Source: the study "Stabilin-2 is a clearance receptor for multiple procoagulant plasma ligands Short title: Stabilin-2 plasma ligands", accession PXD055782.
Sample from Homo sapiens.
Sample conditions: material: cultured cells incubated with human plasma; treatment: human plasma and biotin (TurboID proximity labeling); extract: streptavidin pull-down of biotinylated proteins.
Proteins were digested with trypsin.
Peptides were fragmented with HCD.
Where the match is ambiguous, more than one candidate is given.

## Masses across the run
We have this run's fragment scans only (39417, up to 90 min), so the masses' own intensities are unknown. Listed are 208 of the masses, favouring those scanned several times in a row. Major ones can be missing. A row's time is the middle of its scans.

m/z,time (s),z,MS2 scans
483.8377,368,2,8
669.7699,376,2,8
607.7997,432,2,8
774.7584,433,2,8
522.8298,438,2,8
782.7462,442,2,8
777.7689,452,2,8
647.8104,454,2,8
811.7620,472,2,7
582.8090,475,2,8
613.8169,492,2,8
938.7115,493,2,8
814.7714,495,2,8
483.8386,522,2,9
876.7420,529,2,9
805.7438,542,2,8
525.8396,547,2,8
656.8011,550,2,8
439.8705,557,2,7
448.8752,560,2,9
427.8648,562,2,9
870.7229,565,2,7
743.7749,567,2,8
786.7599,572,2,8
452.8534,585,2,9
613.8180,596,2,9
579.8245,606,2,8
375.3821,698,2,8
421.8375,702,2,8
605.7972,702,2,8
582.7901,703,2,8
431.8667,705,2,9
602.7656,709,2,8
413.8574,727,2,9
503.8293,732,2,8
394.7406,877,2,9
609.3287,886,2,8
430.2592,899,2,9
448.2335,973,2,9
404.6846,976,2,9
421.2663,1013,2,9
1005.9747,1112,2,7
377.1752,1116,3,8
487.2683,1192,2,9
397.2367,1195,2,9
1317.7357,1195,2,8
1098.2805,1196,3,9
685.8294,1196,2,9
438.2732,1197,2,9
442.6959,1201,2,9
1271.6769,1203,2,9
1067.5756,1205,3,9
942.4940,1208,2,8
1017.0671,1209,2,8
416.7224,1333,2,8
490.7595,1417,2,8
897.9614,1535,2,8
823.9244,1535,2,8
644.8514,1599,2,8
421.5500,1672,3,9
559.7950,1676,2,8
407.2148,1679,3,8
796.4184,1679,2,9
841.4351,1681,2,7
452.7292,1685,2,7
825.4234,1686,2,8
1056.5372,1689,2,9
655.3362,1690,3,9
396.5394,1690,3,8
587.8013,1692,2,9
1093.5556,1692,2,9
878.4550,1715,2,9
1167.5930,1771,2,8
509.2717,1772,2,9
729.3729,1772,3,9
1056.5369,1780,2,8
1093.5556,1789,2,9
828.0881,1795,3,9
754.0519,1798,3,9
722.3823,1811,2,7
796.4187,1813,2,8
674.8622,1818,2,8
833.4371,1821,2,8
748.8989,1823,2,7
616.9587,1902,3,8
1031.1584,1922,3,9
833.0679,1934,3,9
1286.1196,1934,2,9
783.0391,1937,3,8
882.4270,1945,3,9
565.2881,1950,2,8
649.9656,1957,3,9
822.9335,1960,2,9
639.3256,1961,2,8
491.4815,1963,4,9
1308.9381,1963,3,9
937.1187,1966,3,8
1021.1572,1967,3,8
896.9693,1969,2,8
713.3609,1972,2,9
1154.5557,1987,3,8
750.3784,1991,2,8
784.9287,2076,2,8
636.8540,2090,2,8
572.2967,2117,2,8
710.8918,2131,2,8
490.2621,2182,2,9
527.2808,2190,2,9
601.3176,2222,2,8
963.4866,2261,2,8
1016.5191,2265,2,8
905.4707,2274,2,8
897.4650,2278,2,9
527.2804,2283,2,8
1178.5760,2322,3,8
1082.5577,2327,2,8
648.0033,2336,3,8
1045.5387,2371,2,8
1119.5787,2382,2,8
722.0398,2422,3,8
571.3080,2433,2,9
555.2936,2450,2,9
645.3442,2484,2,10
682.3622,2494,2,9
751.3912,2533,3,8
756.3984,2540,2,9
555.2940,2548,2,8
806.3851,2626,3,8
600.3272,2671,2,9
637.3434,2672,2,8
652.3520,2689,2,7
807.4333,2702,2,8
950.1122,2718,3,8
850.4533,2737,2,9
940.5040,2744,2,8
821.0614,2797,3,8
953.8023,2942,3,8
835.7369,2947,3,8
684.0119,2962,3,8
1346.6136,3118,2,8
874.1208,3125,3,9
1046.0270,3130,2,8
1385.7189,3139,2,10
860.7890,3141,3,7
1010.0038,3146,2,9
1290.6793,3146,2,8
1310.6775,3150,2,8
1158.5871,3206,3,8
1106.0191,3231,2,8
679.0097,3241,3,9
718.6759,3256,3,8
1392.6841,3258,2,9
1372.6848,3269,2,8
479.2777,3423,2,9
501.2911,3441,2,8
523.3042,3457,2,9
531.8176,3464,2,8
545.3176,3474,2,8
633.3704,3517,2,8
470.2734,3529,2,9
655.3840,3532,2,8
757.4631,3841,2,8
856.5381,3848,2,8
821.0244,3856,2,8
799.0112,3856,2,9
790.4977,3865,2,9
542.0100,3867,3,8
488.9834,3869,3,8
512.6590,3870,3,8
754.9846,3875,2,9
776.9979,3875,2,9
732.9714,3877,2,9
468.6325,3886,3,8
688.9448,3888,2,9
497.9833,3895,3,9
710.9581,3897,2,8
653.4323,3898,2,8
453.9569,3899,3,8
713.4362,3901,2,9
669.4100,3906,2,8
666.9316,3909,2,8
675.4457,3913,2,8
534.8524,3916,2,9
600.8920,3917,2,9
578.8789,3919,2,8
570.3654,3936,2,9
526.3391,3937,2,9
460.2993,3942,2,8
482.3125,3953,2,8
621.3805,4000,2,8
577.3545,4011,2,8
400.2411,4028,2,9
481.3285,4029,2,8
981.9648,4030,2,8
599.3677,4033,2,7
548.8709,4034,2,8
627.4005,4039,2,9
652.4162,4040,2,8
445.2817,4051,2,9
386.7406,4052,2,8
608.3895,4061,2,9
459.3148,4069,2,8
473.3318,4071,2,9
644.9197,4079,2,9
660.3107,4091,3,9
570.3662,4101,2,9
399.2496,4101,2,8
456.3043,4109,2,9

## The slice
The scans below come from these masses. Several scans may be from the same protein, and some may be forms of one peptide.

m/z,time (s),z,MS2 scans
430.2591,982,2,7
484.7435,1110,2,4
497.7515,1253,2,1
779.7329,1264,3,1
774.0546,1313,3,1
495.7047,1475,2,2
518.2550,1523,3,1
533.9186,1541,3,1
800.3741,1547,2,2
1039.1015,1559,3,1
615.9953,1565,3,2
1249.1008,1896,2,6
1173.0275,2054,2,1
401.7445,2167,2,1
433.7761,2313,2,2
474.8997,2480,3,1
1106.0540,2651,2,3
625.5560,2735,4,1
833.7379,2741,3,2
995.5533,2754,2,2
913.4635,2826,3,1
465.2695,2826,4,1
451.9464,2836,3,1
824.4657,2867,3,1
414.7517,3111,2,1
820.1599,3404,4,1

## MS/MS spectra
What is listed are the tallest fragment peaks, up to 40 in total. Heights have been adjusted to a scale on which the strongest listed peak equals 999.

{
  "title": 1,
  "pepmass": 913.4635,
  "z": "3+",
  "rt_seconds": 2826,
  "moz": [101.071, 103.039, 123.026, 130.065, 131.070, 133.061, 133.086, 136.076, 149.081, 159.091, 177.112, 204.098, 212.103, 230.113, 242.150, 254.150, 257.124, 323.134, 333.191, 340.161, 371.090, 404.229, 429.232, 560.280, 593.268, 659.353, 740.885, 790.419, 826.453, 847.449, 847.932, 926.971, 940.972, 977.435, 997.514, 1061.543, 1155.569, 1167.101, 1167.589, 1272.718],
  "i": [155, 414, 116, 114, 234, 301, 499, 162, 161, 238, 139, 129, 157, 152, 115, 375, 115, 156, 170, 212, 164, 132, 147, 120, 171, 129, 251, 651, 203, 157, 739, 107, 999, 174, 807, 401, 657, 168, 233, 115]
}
Fragment annotation: y1 (133.061), y2 (204.098), b6 (659.353), b14(2+) (847.932), b15(2+) (940.972), b16(2+) (997.514), b17(2+) (1061.543), b19-18(2+) (1167.101), b19-17(2+) (1167.589), imm Q (101.071), imm Y (136.076), imm W (159.091)
Possible identities: {"NKPGVYTK[Carbamidomethyl]VC[Carbamidomethyl]NYVNWIQQTIAAN": "30%", "something unlisted": "70%"}
Protein: Trypsin (P00761, Sus scrofa), a common contaminant, if the peptide is right

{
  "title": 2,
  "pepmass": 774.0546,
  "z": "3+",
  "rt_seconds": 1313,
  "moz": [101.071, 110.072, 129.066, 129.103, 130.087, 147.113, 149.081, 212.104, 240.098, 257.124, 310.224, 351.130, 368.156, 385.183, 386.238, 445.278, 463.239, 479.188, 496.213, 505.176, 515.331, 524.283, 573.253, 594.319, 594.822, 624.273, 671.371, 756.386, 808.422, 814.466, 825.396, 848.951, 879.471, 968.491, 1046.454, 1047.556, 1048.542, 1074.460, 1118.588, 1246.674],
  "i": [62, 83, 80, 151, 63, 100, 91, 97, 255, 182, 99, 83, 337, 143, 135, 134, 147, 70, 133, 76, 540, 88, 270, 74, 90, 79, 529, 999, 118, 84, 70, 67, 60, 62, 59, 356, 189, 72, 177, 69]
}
Fragment annotation: y1 (147.113), y4 (445.278), y6 (671.371), y7 (808.422), y8 (879.471), y10 (1047.556), y10(2+) (524.283), y11 (1118.588), y12 (1246.674), y16(2+) (848.951), b2 (240.098), b3 (368.156), b4 (496.213), b5 (624.273), b9 (1074.460), b15(2+) (825.396), y1-18 (129.103), y1-17 (130.087), y18-17(2+) (968.491), b3-17 (351.130), b4-17 (479.188), a2 (212.104), internal-QQ (257.124), internal-QQQ (385.183), imm Q (101.071), imm H (110.072)
Possible identities: {"[Gln->pyro-Glu]-QQQQQQQGHKAPAAHPEGQLK": "99%"}
Protein: Nucleobindin-1 (NUCB1, Q02818)

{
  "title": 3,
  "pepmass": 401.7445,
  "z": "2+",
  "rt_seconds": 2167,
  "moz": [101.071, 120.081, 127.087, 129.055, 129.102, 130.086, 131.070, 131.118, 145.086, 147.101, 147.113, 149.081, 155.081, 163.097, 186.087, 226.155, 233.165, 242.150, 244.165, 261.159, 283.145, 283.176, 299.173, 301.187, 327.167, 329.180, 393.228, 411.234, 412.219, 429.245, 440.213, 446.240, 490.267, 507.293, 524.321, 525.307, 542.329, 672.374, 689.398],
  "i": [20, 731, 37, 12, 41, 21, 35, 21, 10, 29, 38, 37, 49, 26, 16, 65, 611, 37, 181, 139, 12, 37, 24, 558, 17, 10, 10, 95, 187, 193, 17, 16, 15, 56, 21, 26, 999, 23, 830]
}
Fragment annotation: y1 (147.113), y2 (244.165), y3 (301.187), y4 (429.245), y5 (542.329), y6 (689.398), b2 (261.159), y1-18 (129.102), y1-17 (130.086), y2-18 (226.155), y3-18 (283.176), y4-18 (411.234), y4-17 (412.219), y5-17 (525.307), y6-17 (672.374), a2 (233.165), precursor-17(2+) (393.228), internal-GP-28 (127.087), internal-GP (155.081), internal-QG (186.087), internal-LQ (242.150), internal-LQG (299.173), internal-FLQG (446.240), imm Q (101.071), imm F (120.081)
Possible identities: {"LFLQGPK": "99%"}
Protein: Pyruvate carboxylase, mitochondrial (PC, P11498)

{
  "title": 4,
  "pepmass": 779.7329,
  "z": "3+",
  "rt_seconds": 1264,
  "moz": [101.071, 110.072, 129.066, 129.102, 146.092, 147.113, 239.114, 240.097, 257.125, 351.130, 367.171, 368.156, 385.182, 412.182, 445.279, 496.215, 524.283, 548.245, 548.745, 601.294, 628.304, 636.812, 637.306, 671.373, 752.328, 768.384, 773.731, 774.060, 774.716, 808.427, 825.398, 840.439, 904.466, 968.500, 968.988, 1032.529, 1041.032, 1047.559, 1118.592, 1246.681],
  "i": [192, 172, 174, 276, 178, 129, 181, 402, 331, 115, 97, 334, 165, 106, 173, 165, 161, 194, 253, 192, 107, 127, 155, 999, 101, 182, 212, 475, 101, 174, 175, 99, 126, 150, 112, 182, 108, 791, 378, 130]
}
Against scan 2, the neutral mass is about 17.03 Da heavier. Recurring here: scan 2's y1, y4, y6, y7, y10, y10(2+), y11 and y12. Shifted by that mass: that scan's b3 to 385.182.
Fragment annotation: y1 (147.113), y4 (445.279), y6 (671.373), y7 (808.427), y10 (1047.559), y10(2+) (524.283), y11 (1118.592), y12 (1246.681), y19(2+) (1041.032), b2 (257.125), b3 (385.182), y1-18 (129.102), y16-17(2+) (840.439), y17-17(2+) (904.466), y18-17(2+) (968.500), y19-17(2+) (1032.529), b2-18 (239.114), b2-17 (240.097), b3-18 (367.171), b3-17 (368.156), b4-17 (496.215), b6-17 (752.328), b10-18(2+) (601.294), b11-18(2+) (636.812), b11-17(2+) (637.306), b15-17(2+) (825.398), a1 (101.071), precursor-18(3+) (773.731), precursor-17(3+) (774.060), internal-PEGQ (412.182), imm H (110.072)
Possible identities: {"QQQQQQQGHKAPAAHPEGQLK": "90%"}
Protein: Nucleobindin-1 (NUCB1, Q02818)

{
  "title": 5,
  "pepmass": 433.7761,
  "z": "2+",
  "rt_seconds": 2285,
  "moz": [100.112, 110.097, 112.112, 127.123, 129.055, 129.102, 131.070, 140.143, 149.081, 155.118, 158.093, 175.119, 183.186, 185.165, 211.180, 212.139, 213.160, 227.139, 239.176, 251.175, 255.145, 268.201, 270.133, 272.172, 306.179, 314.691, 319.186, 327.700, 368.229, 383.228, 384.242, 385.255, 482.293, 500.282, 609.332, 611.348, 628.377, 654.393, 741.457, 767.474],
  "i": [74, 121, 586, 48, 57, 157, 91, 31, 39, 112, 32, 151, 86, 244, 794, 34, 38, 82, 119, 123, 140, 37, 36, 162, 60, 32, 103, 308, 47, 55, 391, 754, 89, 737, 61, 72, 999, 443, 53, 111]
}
Fragment annotation: y1 (175.119), y2 (272.172), y3 (385.255), y4 (500.282), y5 (628.377), y5(2+) (314.691), y6 (741.457), b2 (239.176), b4 (482.293), y1-17 (158.093), y2-17 (255.145), y3-17 (368.229), y5-17 (611.348), y5-17(2+) (306.179), a2 (211.180)
Possible identities: {"[Delta:H(2)C(2)]-VLKDLPR": "70%", "something unlisted": "30%"}
Protein: Pyruvate carboxylase, mitochondrial (PC, P11498), if the peptide is right

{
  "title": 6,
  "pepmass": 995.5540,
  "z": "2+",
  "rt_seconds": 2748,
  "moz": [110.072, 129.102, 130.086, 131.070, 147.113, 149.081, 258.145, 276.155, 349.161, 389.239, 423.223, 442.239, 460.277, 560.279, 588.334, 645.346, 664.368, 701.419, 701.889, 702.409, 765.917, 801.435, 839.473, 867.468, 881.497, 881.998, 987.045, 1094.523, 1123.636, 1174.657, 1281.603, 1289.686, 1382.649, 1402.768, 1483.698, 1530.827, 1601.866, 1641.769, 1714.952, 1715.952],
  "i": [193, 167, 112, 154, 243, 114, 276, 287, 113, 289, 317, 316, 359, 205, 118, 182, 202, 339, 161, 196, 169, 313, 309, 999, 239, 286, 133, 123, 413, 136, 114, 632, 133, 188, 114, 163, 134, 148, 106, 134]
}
Fragment annotation: y1 (147.113), y2 (276.155), y3 (389.239), y4 (460.277), y5 (588.334), y6 (701.419), y10 (1123.636), y17(2+) (881.497), b4 (442.239), b9 (867.468), b12 (1174.657), b13 (1289.686), b13(2+) (645.346), b14 (1402.768), b14(2+) (701.889), b15 (1530.827), b15(2+) (765.917), b16 (1601.866), b16(2+) (801.435), b17 (1714.952), y1-18 (129.102), y1-17 (130.086), a3 (258.145), a9 (839.473), precursor-17(2+) (987.045), internal-PPLD (423.223), internal-PPLDLQ (664.368), y17(2+) M+1 (881.998), b17 M+1 (1715.952)
Possible identities: {"VEGRPGASLPPLDLQALEK": "99%"}
Protein: Pyruvate carboxylase, mitochondrial (PC, P11498)

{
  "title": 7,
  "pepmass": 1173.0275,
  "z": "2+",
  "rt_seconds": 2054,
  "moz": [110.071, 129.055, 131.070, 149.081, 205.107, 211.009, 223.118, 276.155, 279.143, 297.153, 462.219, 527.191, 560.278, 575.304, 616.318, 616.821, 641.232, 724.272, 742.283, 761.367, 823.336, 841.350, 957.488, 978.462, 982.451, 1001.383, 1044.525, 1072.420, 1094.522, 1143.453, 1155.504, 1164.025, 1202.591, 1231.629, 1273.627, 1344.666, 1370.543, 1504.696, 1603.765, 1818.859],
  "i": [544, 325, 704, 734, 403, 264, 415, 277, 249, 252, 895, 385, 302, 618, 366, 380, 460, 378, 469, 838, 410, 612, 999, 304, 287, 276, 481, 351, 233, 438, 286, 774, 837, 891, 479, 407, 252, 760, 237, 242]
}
Fragment annotation: y2 (276.155), y4 (462.219), y5 (575.304), y7 (761.367), y9 (957.488), y10 (1044.525), y12 (1202.591), y13 (1273.627), y14 (1344.666), y15 (1504.696), y16 (1603.765), y18 (1818.859), y19(2+) (978.462), b4 (527.191), b5 (641.232), b6 (742.283), b7 (841.350), b8 (1001.383), b9 (1072.420), b10 (1143.453), b6-18 (724.272), b7-18 (823.336), b13-18 (1370.543), precursor-18(2+) (1164.025), imm H (110.071)
Possible identities: {"EMEHNTVC[Carbamidomethyl]AAGTSPVGEIGEEK": "99%"}
Protein: Protein SON (SON, P18583)

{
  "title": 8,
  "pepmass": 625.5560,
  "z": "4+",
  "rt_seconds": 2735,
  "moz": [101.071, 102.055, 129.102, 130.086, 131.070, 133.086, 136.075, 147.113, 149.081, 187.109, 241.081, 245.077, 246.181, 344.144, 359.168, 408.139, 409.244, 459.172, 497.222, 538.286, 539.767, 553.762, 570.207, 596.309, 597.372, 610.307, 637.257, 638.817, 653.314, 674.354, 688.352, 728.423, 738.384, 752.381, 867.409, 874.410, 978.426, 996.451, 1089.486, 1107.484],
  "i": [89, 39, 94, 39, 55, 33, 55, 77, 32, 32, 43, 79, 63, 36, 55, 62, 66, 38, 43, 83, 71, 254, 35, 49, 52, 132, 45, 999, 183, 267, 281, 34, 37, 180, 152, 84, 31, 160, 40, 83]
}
Fragment annotation: y1 (147.113), y2 (246.181), y3 (409.244), y4 (538.286), y5 (653.314), y6 (752.381), y7 (867.409), y8 (996.451), b3 (359.168), b5 (637.257), b8(2+) (497.222), b9(2+) (553.762), b10(2+) (610.307), b11(2+) (638.817), b12(2+) (688.352), b15(2+) (874.410), y1-18 (129.102), y1-17 (130.086), y9-17 (1107.484), b9-17 (1089.486), internal-ED (245.077), internal-EDV (344.144), internal-DEY (408.139), internal-EDVD (459.172), imm Q (101.071), imm E (102.055), imm Y (136.075)
Possible identities: {"RSDYDREALLGVQEDVDEYVK": "99%"}
Protein: Reticulocalbin-2 (RCN2, Q14257)

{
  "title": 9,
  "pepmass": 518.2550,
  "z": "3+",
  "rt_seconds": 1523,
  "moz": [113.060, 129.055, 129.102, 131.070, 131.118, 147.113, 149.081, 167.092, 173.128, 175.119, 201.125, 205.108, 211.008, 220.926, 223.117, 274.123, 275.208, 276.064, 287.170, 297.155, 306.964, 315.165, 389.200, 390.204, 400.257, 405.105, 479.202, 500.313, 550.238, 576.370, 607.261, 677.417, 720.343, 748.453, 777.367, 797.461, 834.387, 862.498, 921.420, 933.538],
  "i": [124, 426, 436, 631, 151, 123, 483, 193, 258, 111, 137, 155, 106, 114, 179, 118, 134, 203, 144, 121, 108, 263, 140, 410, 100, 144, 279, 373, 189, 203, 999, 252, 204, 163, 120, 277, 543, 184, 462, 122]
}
Fragment annotation: none
Possible identities: unidentified

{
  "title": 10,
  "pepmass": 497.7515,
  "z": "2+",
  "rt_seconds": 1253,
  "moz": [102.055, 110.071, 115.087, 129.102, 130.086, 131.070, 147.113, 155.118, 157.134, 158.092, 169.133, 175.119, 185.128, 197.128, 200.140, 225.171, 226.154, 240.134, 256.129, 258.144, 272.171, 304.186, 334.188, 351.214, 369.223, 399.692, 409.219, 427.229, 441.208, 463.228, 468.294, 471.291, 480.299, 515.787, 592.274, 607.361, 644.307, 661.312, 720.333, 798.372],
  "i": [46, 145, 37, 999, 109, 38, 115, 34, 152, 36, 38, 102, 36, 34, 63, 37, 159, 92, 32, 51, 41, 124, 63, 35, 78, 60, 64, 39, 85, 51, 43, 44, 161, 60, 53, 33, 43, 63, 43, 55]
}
Fragment annotation: y1 (147.113), y5 (661.312), y6 (798.372), y6(2+) (399.692), b2 (197.128), b3 (334.188), b4 (463.228), b5 (592.274), b6 (720.333), y1-18 (129.102), y1-17 (130.086), y2-17 (258.144), a2 (169.133), imm E (102.055), imm H (110.071)
Possible identities: {"[Delta:H(2)C(2)]-LGHEEQQK": "65%", "something unlisted": "35%"}
Protein: Reticulocalbin-2 (RCN2, Q14257), if the peptide is right

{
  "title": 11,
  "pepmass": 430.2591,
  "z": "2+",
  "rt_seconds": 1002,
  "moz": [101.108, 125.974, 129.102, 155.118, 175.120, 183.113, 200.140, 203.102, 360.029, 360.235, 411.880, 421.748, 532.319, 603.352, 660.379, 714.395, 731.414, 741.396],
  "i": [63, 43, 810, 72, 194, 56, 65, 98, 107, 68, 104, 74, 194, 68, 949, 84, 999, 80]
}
Fragment annotation: y1 (175.120), y3 (360.235), y5 (532.319), y6 (603.352), y7 (660.379), y8 (731.414), b2 (200.140), y8-17 (714.395), b2-17 (183.113), a1 (101.108), precursor-17(2+) (421.748)
Possible identities: {"KAGATAGKR": "99%"}
Protein: Histone H1.3 (H1-3, P16402)

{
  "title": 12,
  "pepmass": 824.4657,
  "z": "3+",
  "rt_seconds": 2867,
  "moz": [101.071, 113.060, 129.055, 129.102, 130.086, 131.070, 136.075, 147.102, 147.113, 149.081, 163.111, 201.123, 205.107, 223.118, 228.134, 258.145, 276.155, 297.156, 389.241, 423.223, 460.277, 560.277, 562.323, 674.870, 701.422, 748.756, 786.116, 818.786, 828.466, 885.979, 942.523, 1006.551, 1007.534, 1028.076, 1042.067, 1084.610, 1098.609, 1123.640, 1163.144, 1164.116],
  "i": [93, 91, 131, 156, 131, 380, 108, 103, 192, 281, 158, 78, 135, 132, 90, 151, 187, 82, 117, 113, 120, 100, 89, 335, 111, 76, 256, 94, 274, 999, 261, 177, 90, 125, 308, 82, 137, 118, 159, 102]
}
Compared with scan 6, the neutral mass is about 481.28 Da heavier. The peaks in common include scan 6's y1, y2, y3, y4, y6 and y10. Shifted by that mass, divided by the ion's charge: that scan's b13(2+) to 885.979 (b17(2+) here), b14(2+) to 942.523 (b18(2+) here), b15(2+) to 1006.551 (b19(2+) here), b16(2+) to 1042.067 (b20(2+) here).
Fragment annotation: y1 (147.113), y2 (276.155), y3 (389.241), y4 (460.277), y6 (701.422), y10 (1123.640), y10(2+) (562.323), y22(3+) (786.116), b13(2+) (674.870), b16(2+) (828.466), b17(2+) (885.979), b18(2+) (942.523), b19(2+) (1006.551), b20(2+) (1042.067), b21(2+) (1098.609), b22(2+) (1163.144), y1-18 (129.102), y1-17 (130.086), y2-18 (258.145), a2 (201.123), precursor-17(3+) (818.786), internal-PPLD (423.223), imm Q (101.071)
Possible identities: {"DLPRVEGRPGASLPPLDLQALEK": "90%"}
Protein: Pyruvate carboxylase, mitochondrial (PC, P11498)

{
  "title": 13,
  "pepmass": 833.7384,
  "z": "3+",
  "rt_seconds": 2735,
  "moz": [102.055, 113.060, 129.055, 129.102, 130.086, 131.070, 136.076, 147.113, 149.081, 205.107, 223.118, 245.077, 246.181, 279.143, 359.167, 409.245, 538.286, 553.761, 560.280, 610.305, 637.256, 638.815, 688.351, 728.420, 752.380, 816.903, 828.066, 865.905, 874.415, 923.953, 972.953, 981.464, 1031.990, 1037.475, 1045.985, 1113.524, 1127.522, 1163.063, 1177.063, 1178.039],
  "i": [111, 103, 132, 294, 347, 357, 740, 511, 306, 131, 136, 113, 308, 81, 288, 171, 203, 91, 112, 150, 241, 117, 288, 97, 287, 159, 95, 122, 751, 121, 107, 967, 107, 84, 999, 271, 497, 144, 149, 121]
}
Same neutral mass as scan 8, in a different charge state and at about the same time. The peaks in common include scan 8's b11(2+), b12(2+), b15(2+), y1, y2, y3, y4 and y6.
Fragment annotation: y1 (147.113), y2 (246.181), y3 (409.245), y4 (538.286), y6 (752.380), b3 (359.167), b5 (637.256), b9(2+) (553.761), b10(2+) (610.305), b11(2+) (638.815), b12(2+) (688.351), b14(2+) (816.903), b15(2+) (874.415), b16(2+) (923.953), b17(2+) (981.464), b18(2+) (1045.985), b19(2+) (1127.522), y1-18 (129.102), y1-17 (130.086), b15-17(2+) (865.905), b17-17(2+) (972.953), b18-17(2+) (1037.475), precursor-17(3+) (828.066), internal-ED (245.077), imm E (102.055), imm Y (136.076)
Possible identities: {"RSDYDREALLGVQEDVDEYVK": "99%"}
Protein: Reticulocalbin-2 (RCN2, Q14257)

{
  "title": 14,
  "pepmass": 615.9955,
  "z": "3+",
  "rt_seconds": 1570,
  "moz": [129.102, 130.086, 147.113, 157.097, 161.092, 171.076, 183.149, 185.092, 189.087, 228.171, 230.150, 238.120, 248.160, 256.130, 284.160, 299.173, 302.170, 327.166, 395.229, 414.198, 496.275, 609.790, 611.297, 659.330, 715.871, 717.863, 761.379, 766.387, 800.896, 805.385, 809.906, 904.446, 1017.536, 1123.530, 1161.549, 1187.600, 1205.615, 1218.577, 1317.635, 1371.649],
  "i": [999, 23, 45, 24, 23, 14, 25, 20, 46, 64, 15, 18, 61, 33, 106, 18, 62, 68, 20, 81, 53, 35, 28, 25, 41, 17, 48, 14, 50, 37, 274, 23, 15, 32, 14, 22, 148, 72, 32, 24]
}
Fragment annotation: y11 (1161.549), y12 (1317.635), y12(2+) (659.330), y13(2+) (715.871), y14(2+) (766.387), y15(2+) (809.906), b2 (228.171), y15-18(2+) (800.896)
Possible identities: {"KVSTLRESSAM[Oxidation]ASPLPR": "90%"}
Protein: 182 kDa tankyrase-1-binding protein (TNKS1BP1, Q9C0C2)

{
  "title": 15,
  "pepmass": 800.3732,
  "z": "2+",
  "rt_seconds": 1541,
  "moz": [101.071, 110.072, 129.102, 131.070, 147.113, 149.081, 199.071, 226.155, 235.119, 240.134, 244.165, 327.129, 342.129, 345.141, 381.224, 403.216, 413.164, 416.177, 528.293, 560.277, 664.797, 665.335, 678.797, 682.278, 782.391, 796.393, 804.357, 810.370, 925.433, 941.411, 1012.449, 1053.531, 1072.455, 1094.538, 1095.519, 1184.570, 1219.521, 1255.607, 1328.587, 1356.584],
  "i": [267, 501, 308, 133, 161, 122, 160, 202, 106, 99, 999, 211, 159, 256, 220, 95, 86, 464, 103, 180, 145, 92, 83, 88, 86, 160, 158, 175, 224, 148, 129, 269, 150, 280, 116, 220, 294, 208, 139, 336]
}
Fragment annotation: y1 (147.113), y2 (244.165), y3 (381.224), y4 (528.293), y6 (796.393), y7 (925.433), y8 (1053.531), y9 (1184.570), y10 (1255.607), b3 (345.141), b4 (416.177), b7 (804.357), b9 (1072.455), b10 (1219.521), b11 (1356.584), b11(2+) (678.797), y1-18 (129.102), y2-18 (226.155), b2-18 (199.071), b3-18 (327.129), a11 (1328.587), internal-HP (235.119), imm Q (101.071), imm H (110.072)
Possible identities: {"DTQAMKEMHFHPK": "99%"}
Protein: Pyruvate carboxylase, mitochondrial (PC, P11498)

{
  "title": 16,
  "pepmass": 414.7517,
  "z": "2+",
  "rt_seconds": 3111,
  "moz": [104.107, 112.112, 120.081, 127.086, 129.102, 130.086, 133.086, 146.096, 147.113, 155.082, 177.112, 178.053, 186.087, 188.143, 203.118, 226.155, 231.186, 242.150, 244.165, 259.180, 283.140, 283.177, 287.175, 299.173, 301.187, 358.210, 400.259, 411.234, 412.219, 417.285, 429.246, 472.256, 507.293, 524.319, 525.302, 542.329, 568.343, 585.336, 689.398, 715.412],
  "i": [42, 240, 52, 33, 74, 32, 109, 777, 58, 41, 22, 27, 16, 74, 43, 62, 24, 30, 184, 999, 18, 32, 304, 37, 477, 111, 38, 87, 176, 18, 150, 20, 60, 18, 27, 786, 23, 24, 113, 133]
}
Relative to scan 3, the neutral mass is about 26.01 Da heavier. The peaks in common include scan 3's y1, y2, y3, y4, y5 and y6. Moved by the same mass: that scan's b2 to 287.175.
Fragment annotation: y1 (147.113), y2 (244.165), y3 (301.187), y4 (429.246), y5 (542.329), y6 (689.398), b2 (287.175), b3 (400.259), b5 (585.336), y1-18 (129.102), y1-17 (130.086), y2-18 (226.155), y3-18 (283.177), y4-18 (411.234), y4-17 (412.219), y5-17 (525.302), a1 (112.112), a2 (259.180), internal-GP-28 (127.086), internal-GP (155.082), internal-QG (186.087), internal-LQ (242.150), internal-QGP (283.140), internal-LQG (299.173), imm F (120.081)
Possible identities: {"[Delta:H(2)C(2)]-LFLQGPK": "55%", "something unlisted": "45%"}
Protein: Pyruvate carboxylase, mitochondrial (PC, P11498), if the peptide is right

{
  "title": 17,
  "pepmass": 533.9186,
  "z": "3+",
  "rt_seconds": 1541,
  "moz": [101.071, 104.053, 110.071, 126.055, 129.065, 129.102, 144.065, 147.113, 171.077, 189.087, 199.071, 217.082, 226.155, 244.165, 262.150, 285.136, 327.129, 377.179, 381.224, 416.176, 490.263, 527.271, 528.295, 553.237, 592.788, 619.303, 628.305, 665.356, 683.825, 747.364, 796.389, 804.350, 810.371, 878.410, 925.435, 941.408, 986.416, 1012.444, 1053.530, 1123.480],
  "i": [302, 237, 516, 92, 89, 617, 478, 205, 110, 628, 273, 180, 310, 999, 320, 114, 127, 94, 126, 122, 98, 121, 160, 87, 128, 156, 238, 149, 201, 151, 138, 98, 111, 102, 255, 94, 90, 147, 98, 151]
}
Same neutral mass as scan 15, in a different charge state and at about the same time. Recurring here: scan 15's b7, y1, y2, y3, y4, y6, y7 and y8.
Fragment annotation: y1 (147.113), y2 (244.165), y3 (381.224), y4 (528.295), y5 (665.356), y6 (796.389), y7 (925.435), y8 (1053.530), y8(2+) (527.271), y9(2+) (592.788), y10(2+) (628.305), b2 (217.082), b4 (416.176), b7 (804.350), y1-18 (129.102), y2-18 (226.155), y10-18(2+) (619.303), y11-17(2+) (683.825), b2-18 (199.071), b3-18 (327.129), a2 (189.087), internal-HF (285.136), internal-MHFH (553.237), imm Q (101.071), imm M (104.053), imm H (110.071)
Possible identities: {"DTQAMKEMHFHPK": "99%"}
Protein: Pyruvate carboxylase, mitochondrial (PC, P11498)

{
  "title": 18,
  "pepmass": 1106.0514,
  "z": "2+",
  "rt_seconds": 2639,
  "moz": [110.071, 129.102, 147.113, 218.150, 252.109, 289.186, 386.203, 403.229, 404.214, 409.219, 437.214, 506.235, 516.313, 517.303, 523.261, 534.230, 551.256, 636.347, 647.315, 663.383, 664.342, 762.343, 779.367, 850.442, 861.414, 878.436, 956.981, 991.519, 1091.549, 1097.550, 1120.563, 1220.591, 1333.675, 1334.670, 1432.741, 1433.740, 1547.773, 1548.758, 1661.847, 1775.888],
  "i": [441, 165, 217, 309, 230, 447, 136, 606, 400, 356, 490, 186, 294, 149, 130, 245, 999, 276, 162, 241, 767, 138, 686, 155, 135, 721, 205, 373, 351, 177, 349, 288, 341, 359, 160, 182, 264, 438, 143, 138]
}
Fragment annotation: y1 (147.113), y2 (218.150), y3 (289.186), y4 (403.229), y5 (516.313), y6 (663.383), y10 (1091.549), y11 (1220.591), y12 (1333.675), y13 (1432.741), y14 (1547.773), b4 (437.214), b5 (551.256), b6 (664.342), b7 (779.367), b8 (878.436), b9 (991.519), b10 (1120.563), y1-18 (129.102), y4-17 (386.203), b5-17 (534.230), b6-17 (647.315), b7-17 (762.343), b8-17 (861.414), a4 (409.219), a5 (523.261), a6 (636.347), a8 (850.442), precursor-17(2+) (1097.550), internal-HN (252.109), imm H (110.071), y12 M+1 (1334.670), y13 M+1 (1433.740)
Possible identities: {"LGEHNIDVLEGNEQFINAAK": "99%"}
Protein: Trypsin (P00761, Sus scrofa), a common contaminant

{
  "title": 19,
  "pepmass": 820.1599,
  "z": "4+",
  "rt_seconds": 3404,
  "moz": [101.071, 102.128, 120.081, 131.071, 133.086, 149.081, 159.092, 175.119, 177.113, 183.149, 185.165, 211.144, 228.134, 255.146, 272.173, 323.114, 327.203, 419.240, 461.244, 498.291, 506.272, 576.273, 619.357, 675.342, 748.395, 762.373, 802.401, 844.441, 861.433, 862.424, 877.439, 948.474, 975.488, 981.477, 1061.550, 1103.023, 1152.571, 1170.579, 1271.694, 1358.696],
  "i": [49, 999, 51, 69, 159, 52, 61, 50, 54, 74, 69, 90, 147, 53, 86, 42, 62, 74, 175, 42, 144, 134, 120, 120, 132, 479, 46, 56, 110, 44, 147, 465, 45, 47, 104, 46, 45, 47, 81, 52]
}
Fragment annotation: y1 (175.119), y2 (272.173), y3 (419.240), y4 (506.272), y5 (619.357), y6 (748.395), y7 (877.439), y8 (948.474), y18(2+) (981.477), b5 (498.291), b8 (844.441), b9 (975.488), y2-17 (255.146), a2 (185.165), imm Q (101.071), imm F (120.081)
Possible identities: {"IVGDLAQFMVQNGLSR[Deamidated]AEAEAQAEELSFPR": "20%", "IVGDLAQFMVQN[Deamidated]GLSRAEAEAQAEELSFPR": "15%", "IVGDLAQFMVQNGLSRAEAEAQ[Deamidated]AEELSFPR": "5%", "something unlisted": "60%"}
Protein: Pyruvate carboxylase, mitochondrial (PC, P11498), if the peptide is right

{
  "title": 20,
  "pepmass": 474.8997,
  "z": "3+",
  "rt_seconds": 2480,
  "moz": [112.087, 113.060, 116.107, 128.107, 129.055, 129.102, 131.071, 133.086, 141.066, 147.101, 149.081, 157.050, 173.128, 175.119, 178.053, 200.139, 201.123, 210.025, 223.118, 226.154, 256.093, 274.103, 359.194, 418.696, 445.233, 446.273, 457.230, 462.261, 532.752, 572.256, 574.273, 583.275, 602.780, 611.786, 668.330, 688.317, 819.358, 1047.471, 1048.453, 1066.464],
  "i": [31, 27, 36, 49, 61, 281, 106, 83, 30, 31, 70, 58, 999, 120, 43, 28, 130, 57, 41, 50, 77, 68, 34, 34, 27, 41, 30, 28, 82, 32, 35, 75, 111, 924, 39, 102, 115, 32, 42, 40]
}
Fragment annotation: y1 (175.119), y3 (462.261), y6(2+) (418.696), y8(2+) (532.752), y9(2+) (583.275), y10(2+) (611.786), y11(2+) (668.330), b2 (201.123), b4 (359.194), y3-17 (445.233), y3-17(2+) (223.118), y4-17 (574.273), y5-17 (688.317), y6-17 (819.358), y8-17 (1047.471), y10-18(2+) (602.780), a2 (173.128), internal-GTD-18 (256.093), internal-GTD (274.103), imm R-17 (112.087)
Possible identities: {"SLGTDLMNEMRR": "99%"}
Protein: Integrin beta-1 (ITGB1, P05556)

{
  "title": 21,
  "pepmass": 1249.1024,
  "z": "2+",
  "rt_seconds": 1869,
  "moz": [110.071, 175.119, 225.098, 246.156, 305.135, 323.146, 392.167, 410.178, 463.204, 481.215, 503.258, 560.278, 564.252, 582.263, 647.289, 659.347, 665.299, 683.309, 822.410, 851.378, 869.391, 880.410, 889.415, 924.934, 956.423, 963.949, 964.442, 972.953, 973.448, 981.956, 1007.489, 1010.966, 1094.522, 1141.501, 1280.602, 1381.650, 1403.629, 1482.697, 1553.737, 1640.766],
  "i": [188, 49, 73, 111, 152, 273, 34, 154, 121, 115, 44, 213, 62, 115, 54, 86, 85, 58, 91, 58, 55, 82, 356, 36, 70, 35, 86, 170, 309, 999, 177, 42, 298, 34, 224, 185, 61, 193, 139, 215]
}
Fragment annotation: none
Possible identities: no confident match

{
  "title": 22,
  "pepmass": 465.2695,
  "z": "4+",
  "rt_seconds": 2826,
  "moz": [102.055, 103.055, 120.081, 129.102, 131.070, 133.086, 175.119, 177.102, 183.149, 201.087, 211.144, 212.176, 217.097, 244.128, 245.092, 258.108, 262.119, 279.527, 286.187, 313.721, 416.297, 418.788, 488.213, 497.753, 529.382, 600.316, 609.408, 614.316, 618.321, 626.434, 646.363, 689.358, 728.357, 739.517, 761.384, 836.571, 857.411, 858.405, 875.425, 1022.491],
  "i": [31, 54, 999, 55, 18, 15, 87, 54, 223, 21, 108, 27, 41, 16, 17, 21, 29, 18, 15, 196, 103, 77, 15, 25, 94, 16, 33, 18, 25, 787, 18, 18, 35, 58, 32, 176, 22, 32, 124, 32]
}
Fragment annotation: y1 (175.119), y3 (416.297), y4 (529.382), y5 (626.434), y5(2+) (313.721), y6 (739.517), y7 (836.571), y7(2+) (418.788), y7(3+) (279.527), b2 (262.119), b5 (618.321), b6 (689.358), b8 (875.425), b9 (1022.491), y2-17 (286.187), y5-17 (609.408), b2-17 (245.092), b4-17 (488.213), b5-18 (600.316), b8-18 (857.411), b8-17 (858.405), internal-PL-28 (183.149), internal-AE (201.087), internal-PL (211.144), internal-DK (244.128), internal-AEG (258.108), imm E (102.055), imm F (120.081)
Possible identities: {"FNDKLAEGFPLPLLKR": "99%"}
Protein: Lipopolysaccharide-binding protein (LBP, P18428)

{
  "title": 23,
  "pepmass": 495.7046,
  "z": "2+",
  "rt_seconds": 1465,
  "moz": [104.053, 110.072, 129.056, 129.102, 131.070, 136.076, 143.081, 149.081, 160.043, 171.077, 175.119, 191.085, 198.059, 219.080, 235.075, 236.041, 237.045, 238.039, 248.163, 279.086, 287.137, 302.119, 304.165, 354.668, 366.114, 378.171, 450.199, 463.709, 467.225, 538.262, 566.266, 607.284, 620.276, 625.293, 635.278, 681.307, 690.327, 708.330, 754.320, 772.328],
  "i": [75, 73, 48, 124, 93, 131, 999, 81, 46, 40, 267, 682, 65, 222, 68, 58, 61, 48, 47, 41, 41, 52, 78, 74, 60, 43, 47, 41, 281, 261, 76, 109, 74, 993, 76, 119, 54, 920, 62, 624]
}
Fragment annotation: y1 (175.119), y2 (304.165), y3 (467.225), y4 (538.262), y5 (625.293), y6 (772.328), b2 (219.080), b3 (366.114), y2-17 (287.137), y3-17 (450.199), y5-18 (607.284), y6-64 (708.330), y6-18 (754.320), b3-64 (302.119), a2 (191.085), internal-M[Oxidation]S (235.075), internal-MM[Oxidation] (279.086), imm M (104.053), imm Y (136.076)
Possible identities: {"SMM[Oxidation]SAYER": "99%"}
Protein: Protein SON (SON, P18583)

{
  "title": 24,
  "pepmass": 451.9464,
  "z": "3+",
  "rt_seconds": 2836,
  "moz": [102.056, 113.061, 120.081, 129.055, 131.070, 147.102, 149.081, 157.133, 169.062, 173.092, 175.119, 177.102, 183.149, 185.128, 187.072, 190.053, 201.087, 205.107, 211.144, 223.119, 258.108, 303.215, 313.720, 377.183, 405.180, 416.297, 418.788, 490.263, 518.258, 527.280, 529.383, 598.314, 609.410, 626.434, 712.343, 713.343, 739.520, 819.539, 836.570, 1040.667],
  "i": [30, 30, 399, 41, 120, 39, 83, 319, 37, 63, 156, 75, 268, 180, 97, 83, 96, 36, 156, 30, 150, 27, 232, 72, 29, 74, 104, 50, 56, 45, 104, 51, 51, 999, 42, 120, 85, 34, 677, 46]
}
Relative to scan 22, this peptide measures about 504.23 Da lighter. Recurring here: that scan's y1, y3, y4, y5, y5(2+), y6, y7 and y7(2+). Shifted by that mass: that scan's b6 to 185.128 (b2 here), b9 to 518.258 (b5 here).
Fragment annotation: y1 (175.119), y2 (303.215), y3 (416.297), y4 (529.383), y5 (626.434), y5(2+) (313.720), y6 (739.520), y7 (836.570), y7(2+) (418.788), y9 (1040.667), b2 (185.128), b5 (518.258), y5-17 (609.410), y7-17 (819.539), a2 (157.133), a5 (490.263), internal-EG-18 (169.062), internal-AE-28 (173.092), internal-PL-28 (183.149), internal-EG (187.072), internal-AE (201.087), internal-PL (211.144), internal-AEG (258.108), imm E (102.056), imm F (120.081)
Possible identities: {"LAEGFPLPLLKR": "99%"}
Protein: Lipopolysaccharide-binding protein (LBP, P18428)

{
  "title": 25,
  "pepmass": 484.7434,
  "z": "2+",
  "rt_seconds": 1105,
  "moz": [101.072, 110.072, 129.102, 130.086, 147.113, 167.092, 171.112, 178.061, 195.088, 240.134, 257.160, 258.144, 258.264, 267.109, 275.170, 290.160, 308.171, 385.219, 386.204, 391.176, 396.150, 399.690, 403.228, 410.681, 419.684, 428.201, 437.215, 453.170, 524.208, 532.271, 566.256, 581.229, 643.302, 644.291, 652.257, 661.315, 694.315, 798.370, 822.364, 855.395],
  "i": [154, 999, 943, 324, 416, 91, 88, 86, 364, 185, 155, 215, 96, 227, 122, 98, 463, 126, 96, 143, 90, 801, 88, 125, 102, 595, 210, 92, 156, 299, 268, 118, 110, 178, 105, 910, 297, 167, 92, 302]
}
Fragment annotation: y1 (147.113), y2 (275.170), y3 (403.228), y4 (532.271), y5 (661.315), y6 (798.370), y6(2+) (399.690), y7 (855.395), y7(2+) (428.201), b2 (171.112), b3 (308.171), b4 (437.215), b5 (566.256), b6 (694.315), y1-18 (129.102), y1-17 (130.086), y2-18 (257.160), y2-17 (258.144), y3-18 (385.219), y3-17 (386.204), y5-18 (643.302), y5-17 (644.291), y6-17(2+) (391.176), y7-17(2+) (419.684), b3-18 (290.160), internal-GH-28 (167.092), internal-GH (195.088), internal-HE (267.109), internal-HEE (396.150), internal-GHEE (453.170), internal-HEEQ (524.208), imm Q (101.072), imm H (110.072)
Possible identities: {"LGHEEQQK": "99%"}
Protein: Reticulocalbin-2 (RCN2, Q14257)

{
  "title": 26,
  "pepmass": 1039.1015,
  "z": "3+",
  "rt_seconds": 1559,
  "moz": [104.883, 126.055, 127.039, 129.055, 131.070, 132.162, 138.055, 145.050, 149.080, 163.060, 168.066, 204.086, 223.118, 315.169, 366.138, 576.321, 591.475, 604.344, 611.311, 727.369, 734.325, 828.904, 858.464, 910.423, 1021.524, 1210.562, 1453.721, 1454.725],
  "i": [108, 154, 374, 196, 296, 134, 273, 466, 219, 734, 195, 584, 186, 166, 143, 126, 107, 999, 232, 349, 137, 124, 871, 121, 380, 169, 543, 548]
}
Fragment annotation: none
Possible identities: none found

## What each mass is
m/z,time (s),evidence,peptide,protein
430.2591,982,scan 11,KAGATAGKR,H1-3
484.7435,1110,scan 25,LGHEEQQK,RCN2
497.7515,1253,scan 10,[Delta:H(2)C(2)]-LGHEEQQK (uncertain),"RCN2, if the peptide is right"
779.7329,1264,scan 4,QQQQQQQGHKAPAAHPEGQLK,NUCB1
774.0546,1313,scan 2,[Gln->pyro-Glu]-QQQQQQQGHKAPAAHPEGQLK,NUCB1
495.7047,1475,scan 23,SMM[Oxidation]SAYER,SON
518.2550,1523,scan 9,unassigned,-
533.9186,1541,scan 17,DTQAMKEMHFHPK,PC
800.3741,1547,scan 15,DTQAMKEMHFHPK,PC
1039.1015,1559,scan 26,unassigned,-
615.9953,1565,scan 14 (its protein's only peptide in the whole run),KVSTLRESSAM[Oxidation]ASPLPR,TNKS1BP1 (rests on one peptide)
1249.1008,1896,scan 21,unassigned,-
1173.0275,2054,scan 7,EMEHNTVC[Carbamidomethyl]AAGTSPVGEIGEEK,SON
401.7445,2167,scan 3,LFLQGPK,PC
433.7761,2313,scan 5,[Delta:H(2)C(2)]-VLKDLPR (uncertain),"PC, if the peptide is right"
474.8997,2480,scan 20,SLGTDLMNEMRR,ITGB1
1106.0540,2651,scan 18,LGEHNIDVLEGNEQFINAAK,"Trypsin (P00761) of Sus scrofa, a contaminant"
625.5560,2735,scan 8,RSDYDREALLGVQEDVDEYVK,RCN2
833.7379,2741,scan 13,RSDYDREALLGVQEDVDEYVK,RCN2
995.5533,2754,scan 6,VEGRPGASLPPLDLQALEK,PC
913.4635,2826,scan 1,NKPGVYTK[Carbamidomethyl]VC[Carbamidomethyl]NYVNWIQQTIAAN (only a guess),"Trypsin (P00761) of Sus scrofa, a contaminant, if the peptide is right"
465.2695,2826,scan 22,FNDKLAEGFPLPLLKR,LBP
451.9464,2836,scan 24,LAEGFPLPLLKR,LBP
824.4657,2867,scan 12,DLPRVEGRPGASLPPLDLQALEK,PC
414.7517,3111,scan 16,[Delta:H(2)C(2)]-LFLQGPK (uncertain),"PC, if the peptide is right"
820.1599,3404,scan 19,IVGDLAQFMVQNGLSR[Deamidated]AEAEAQAEELSFPR (only a guess),"PC, if the peptide is right"

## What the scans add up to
- Scans 3, 6, 12, 15 and 17: 4 peptides of Pyruvate carboxylase, mitochondrial (PC, P11498). These scans cover residues 970-992, 1037-1043 and 1091-1103 of its 1178 residues. Scans 5, 16 and 19 may belong here too.
- Scans 7 and 23: 2 peptides of Protein SON (SON, P18583). These scans cover residues 1032-1039 and 1544-1565 of its 2426 residues.
- Scans 8, 13 and 25: 2 peptides of Reticulocalbin-2 (RCN2, Q14257). These scans cover residues 36-64 of its 317 residues. Scan 10 may belong here too.
- Scans 22 and 24: 2 peptides of Lipopolysaccharide-binding protein (LBP, P18428). These scans cover residues 440-455 of its 481 residues.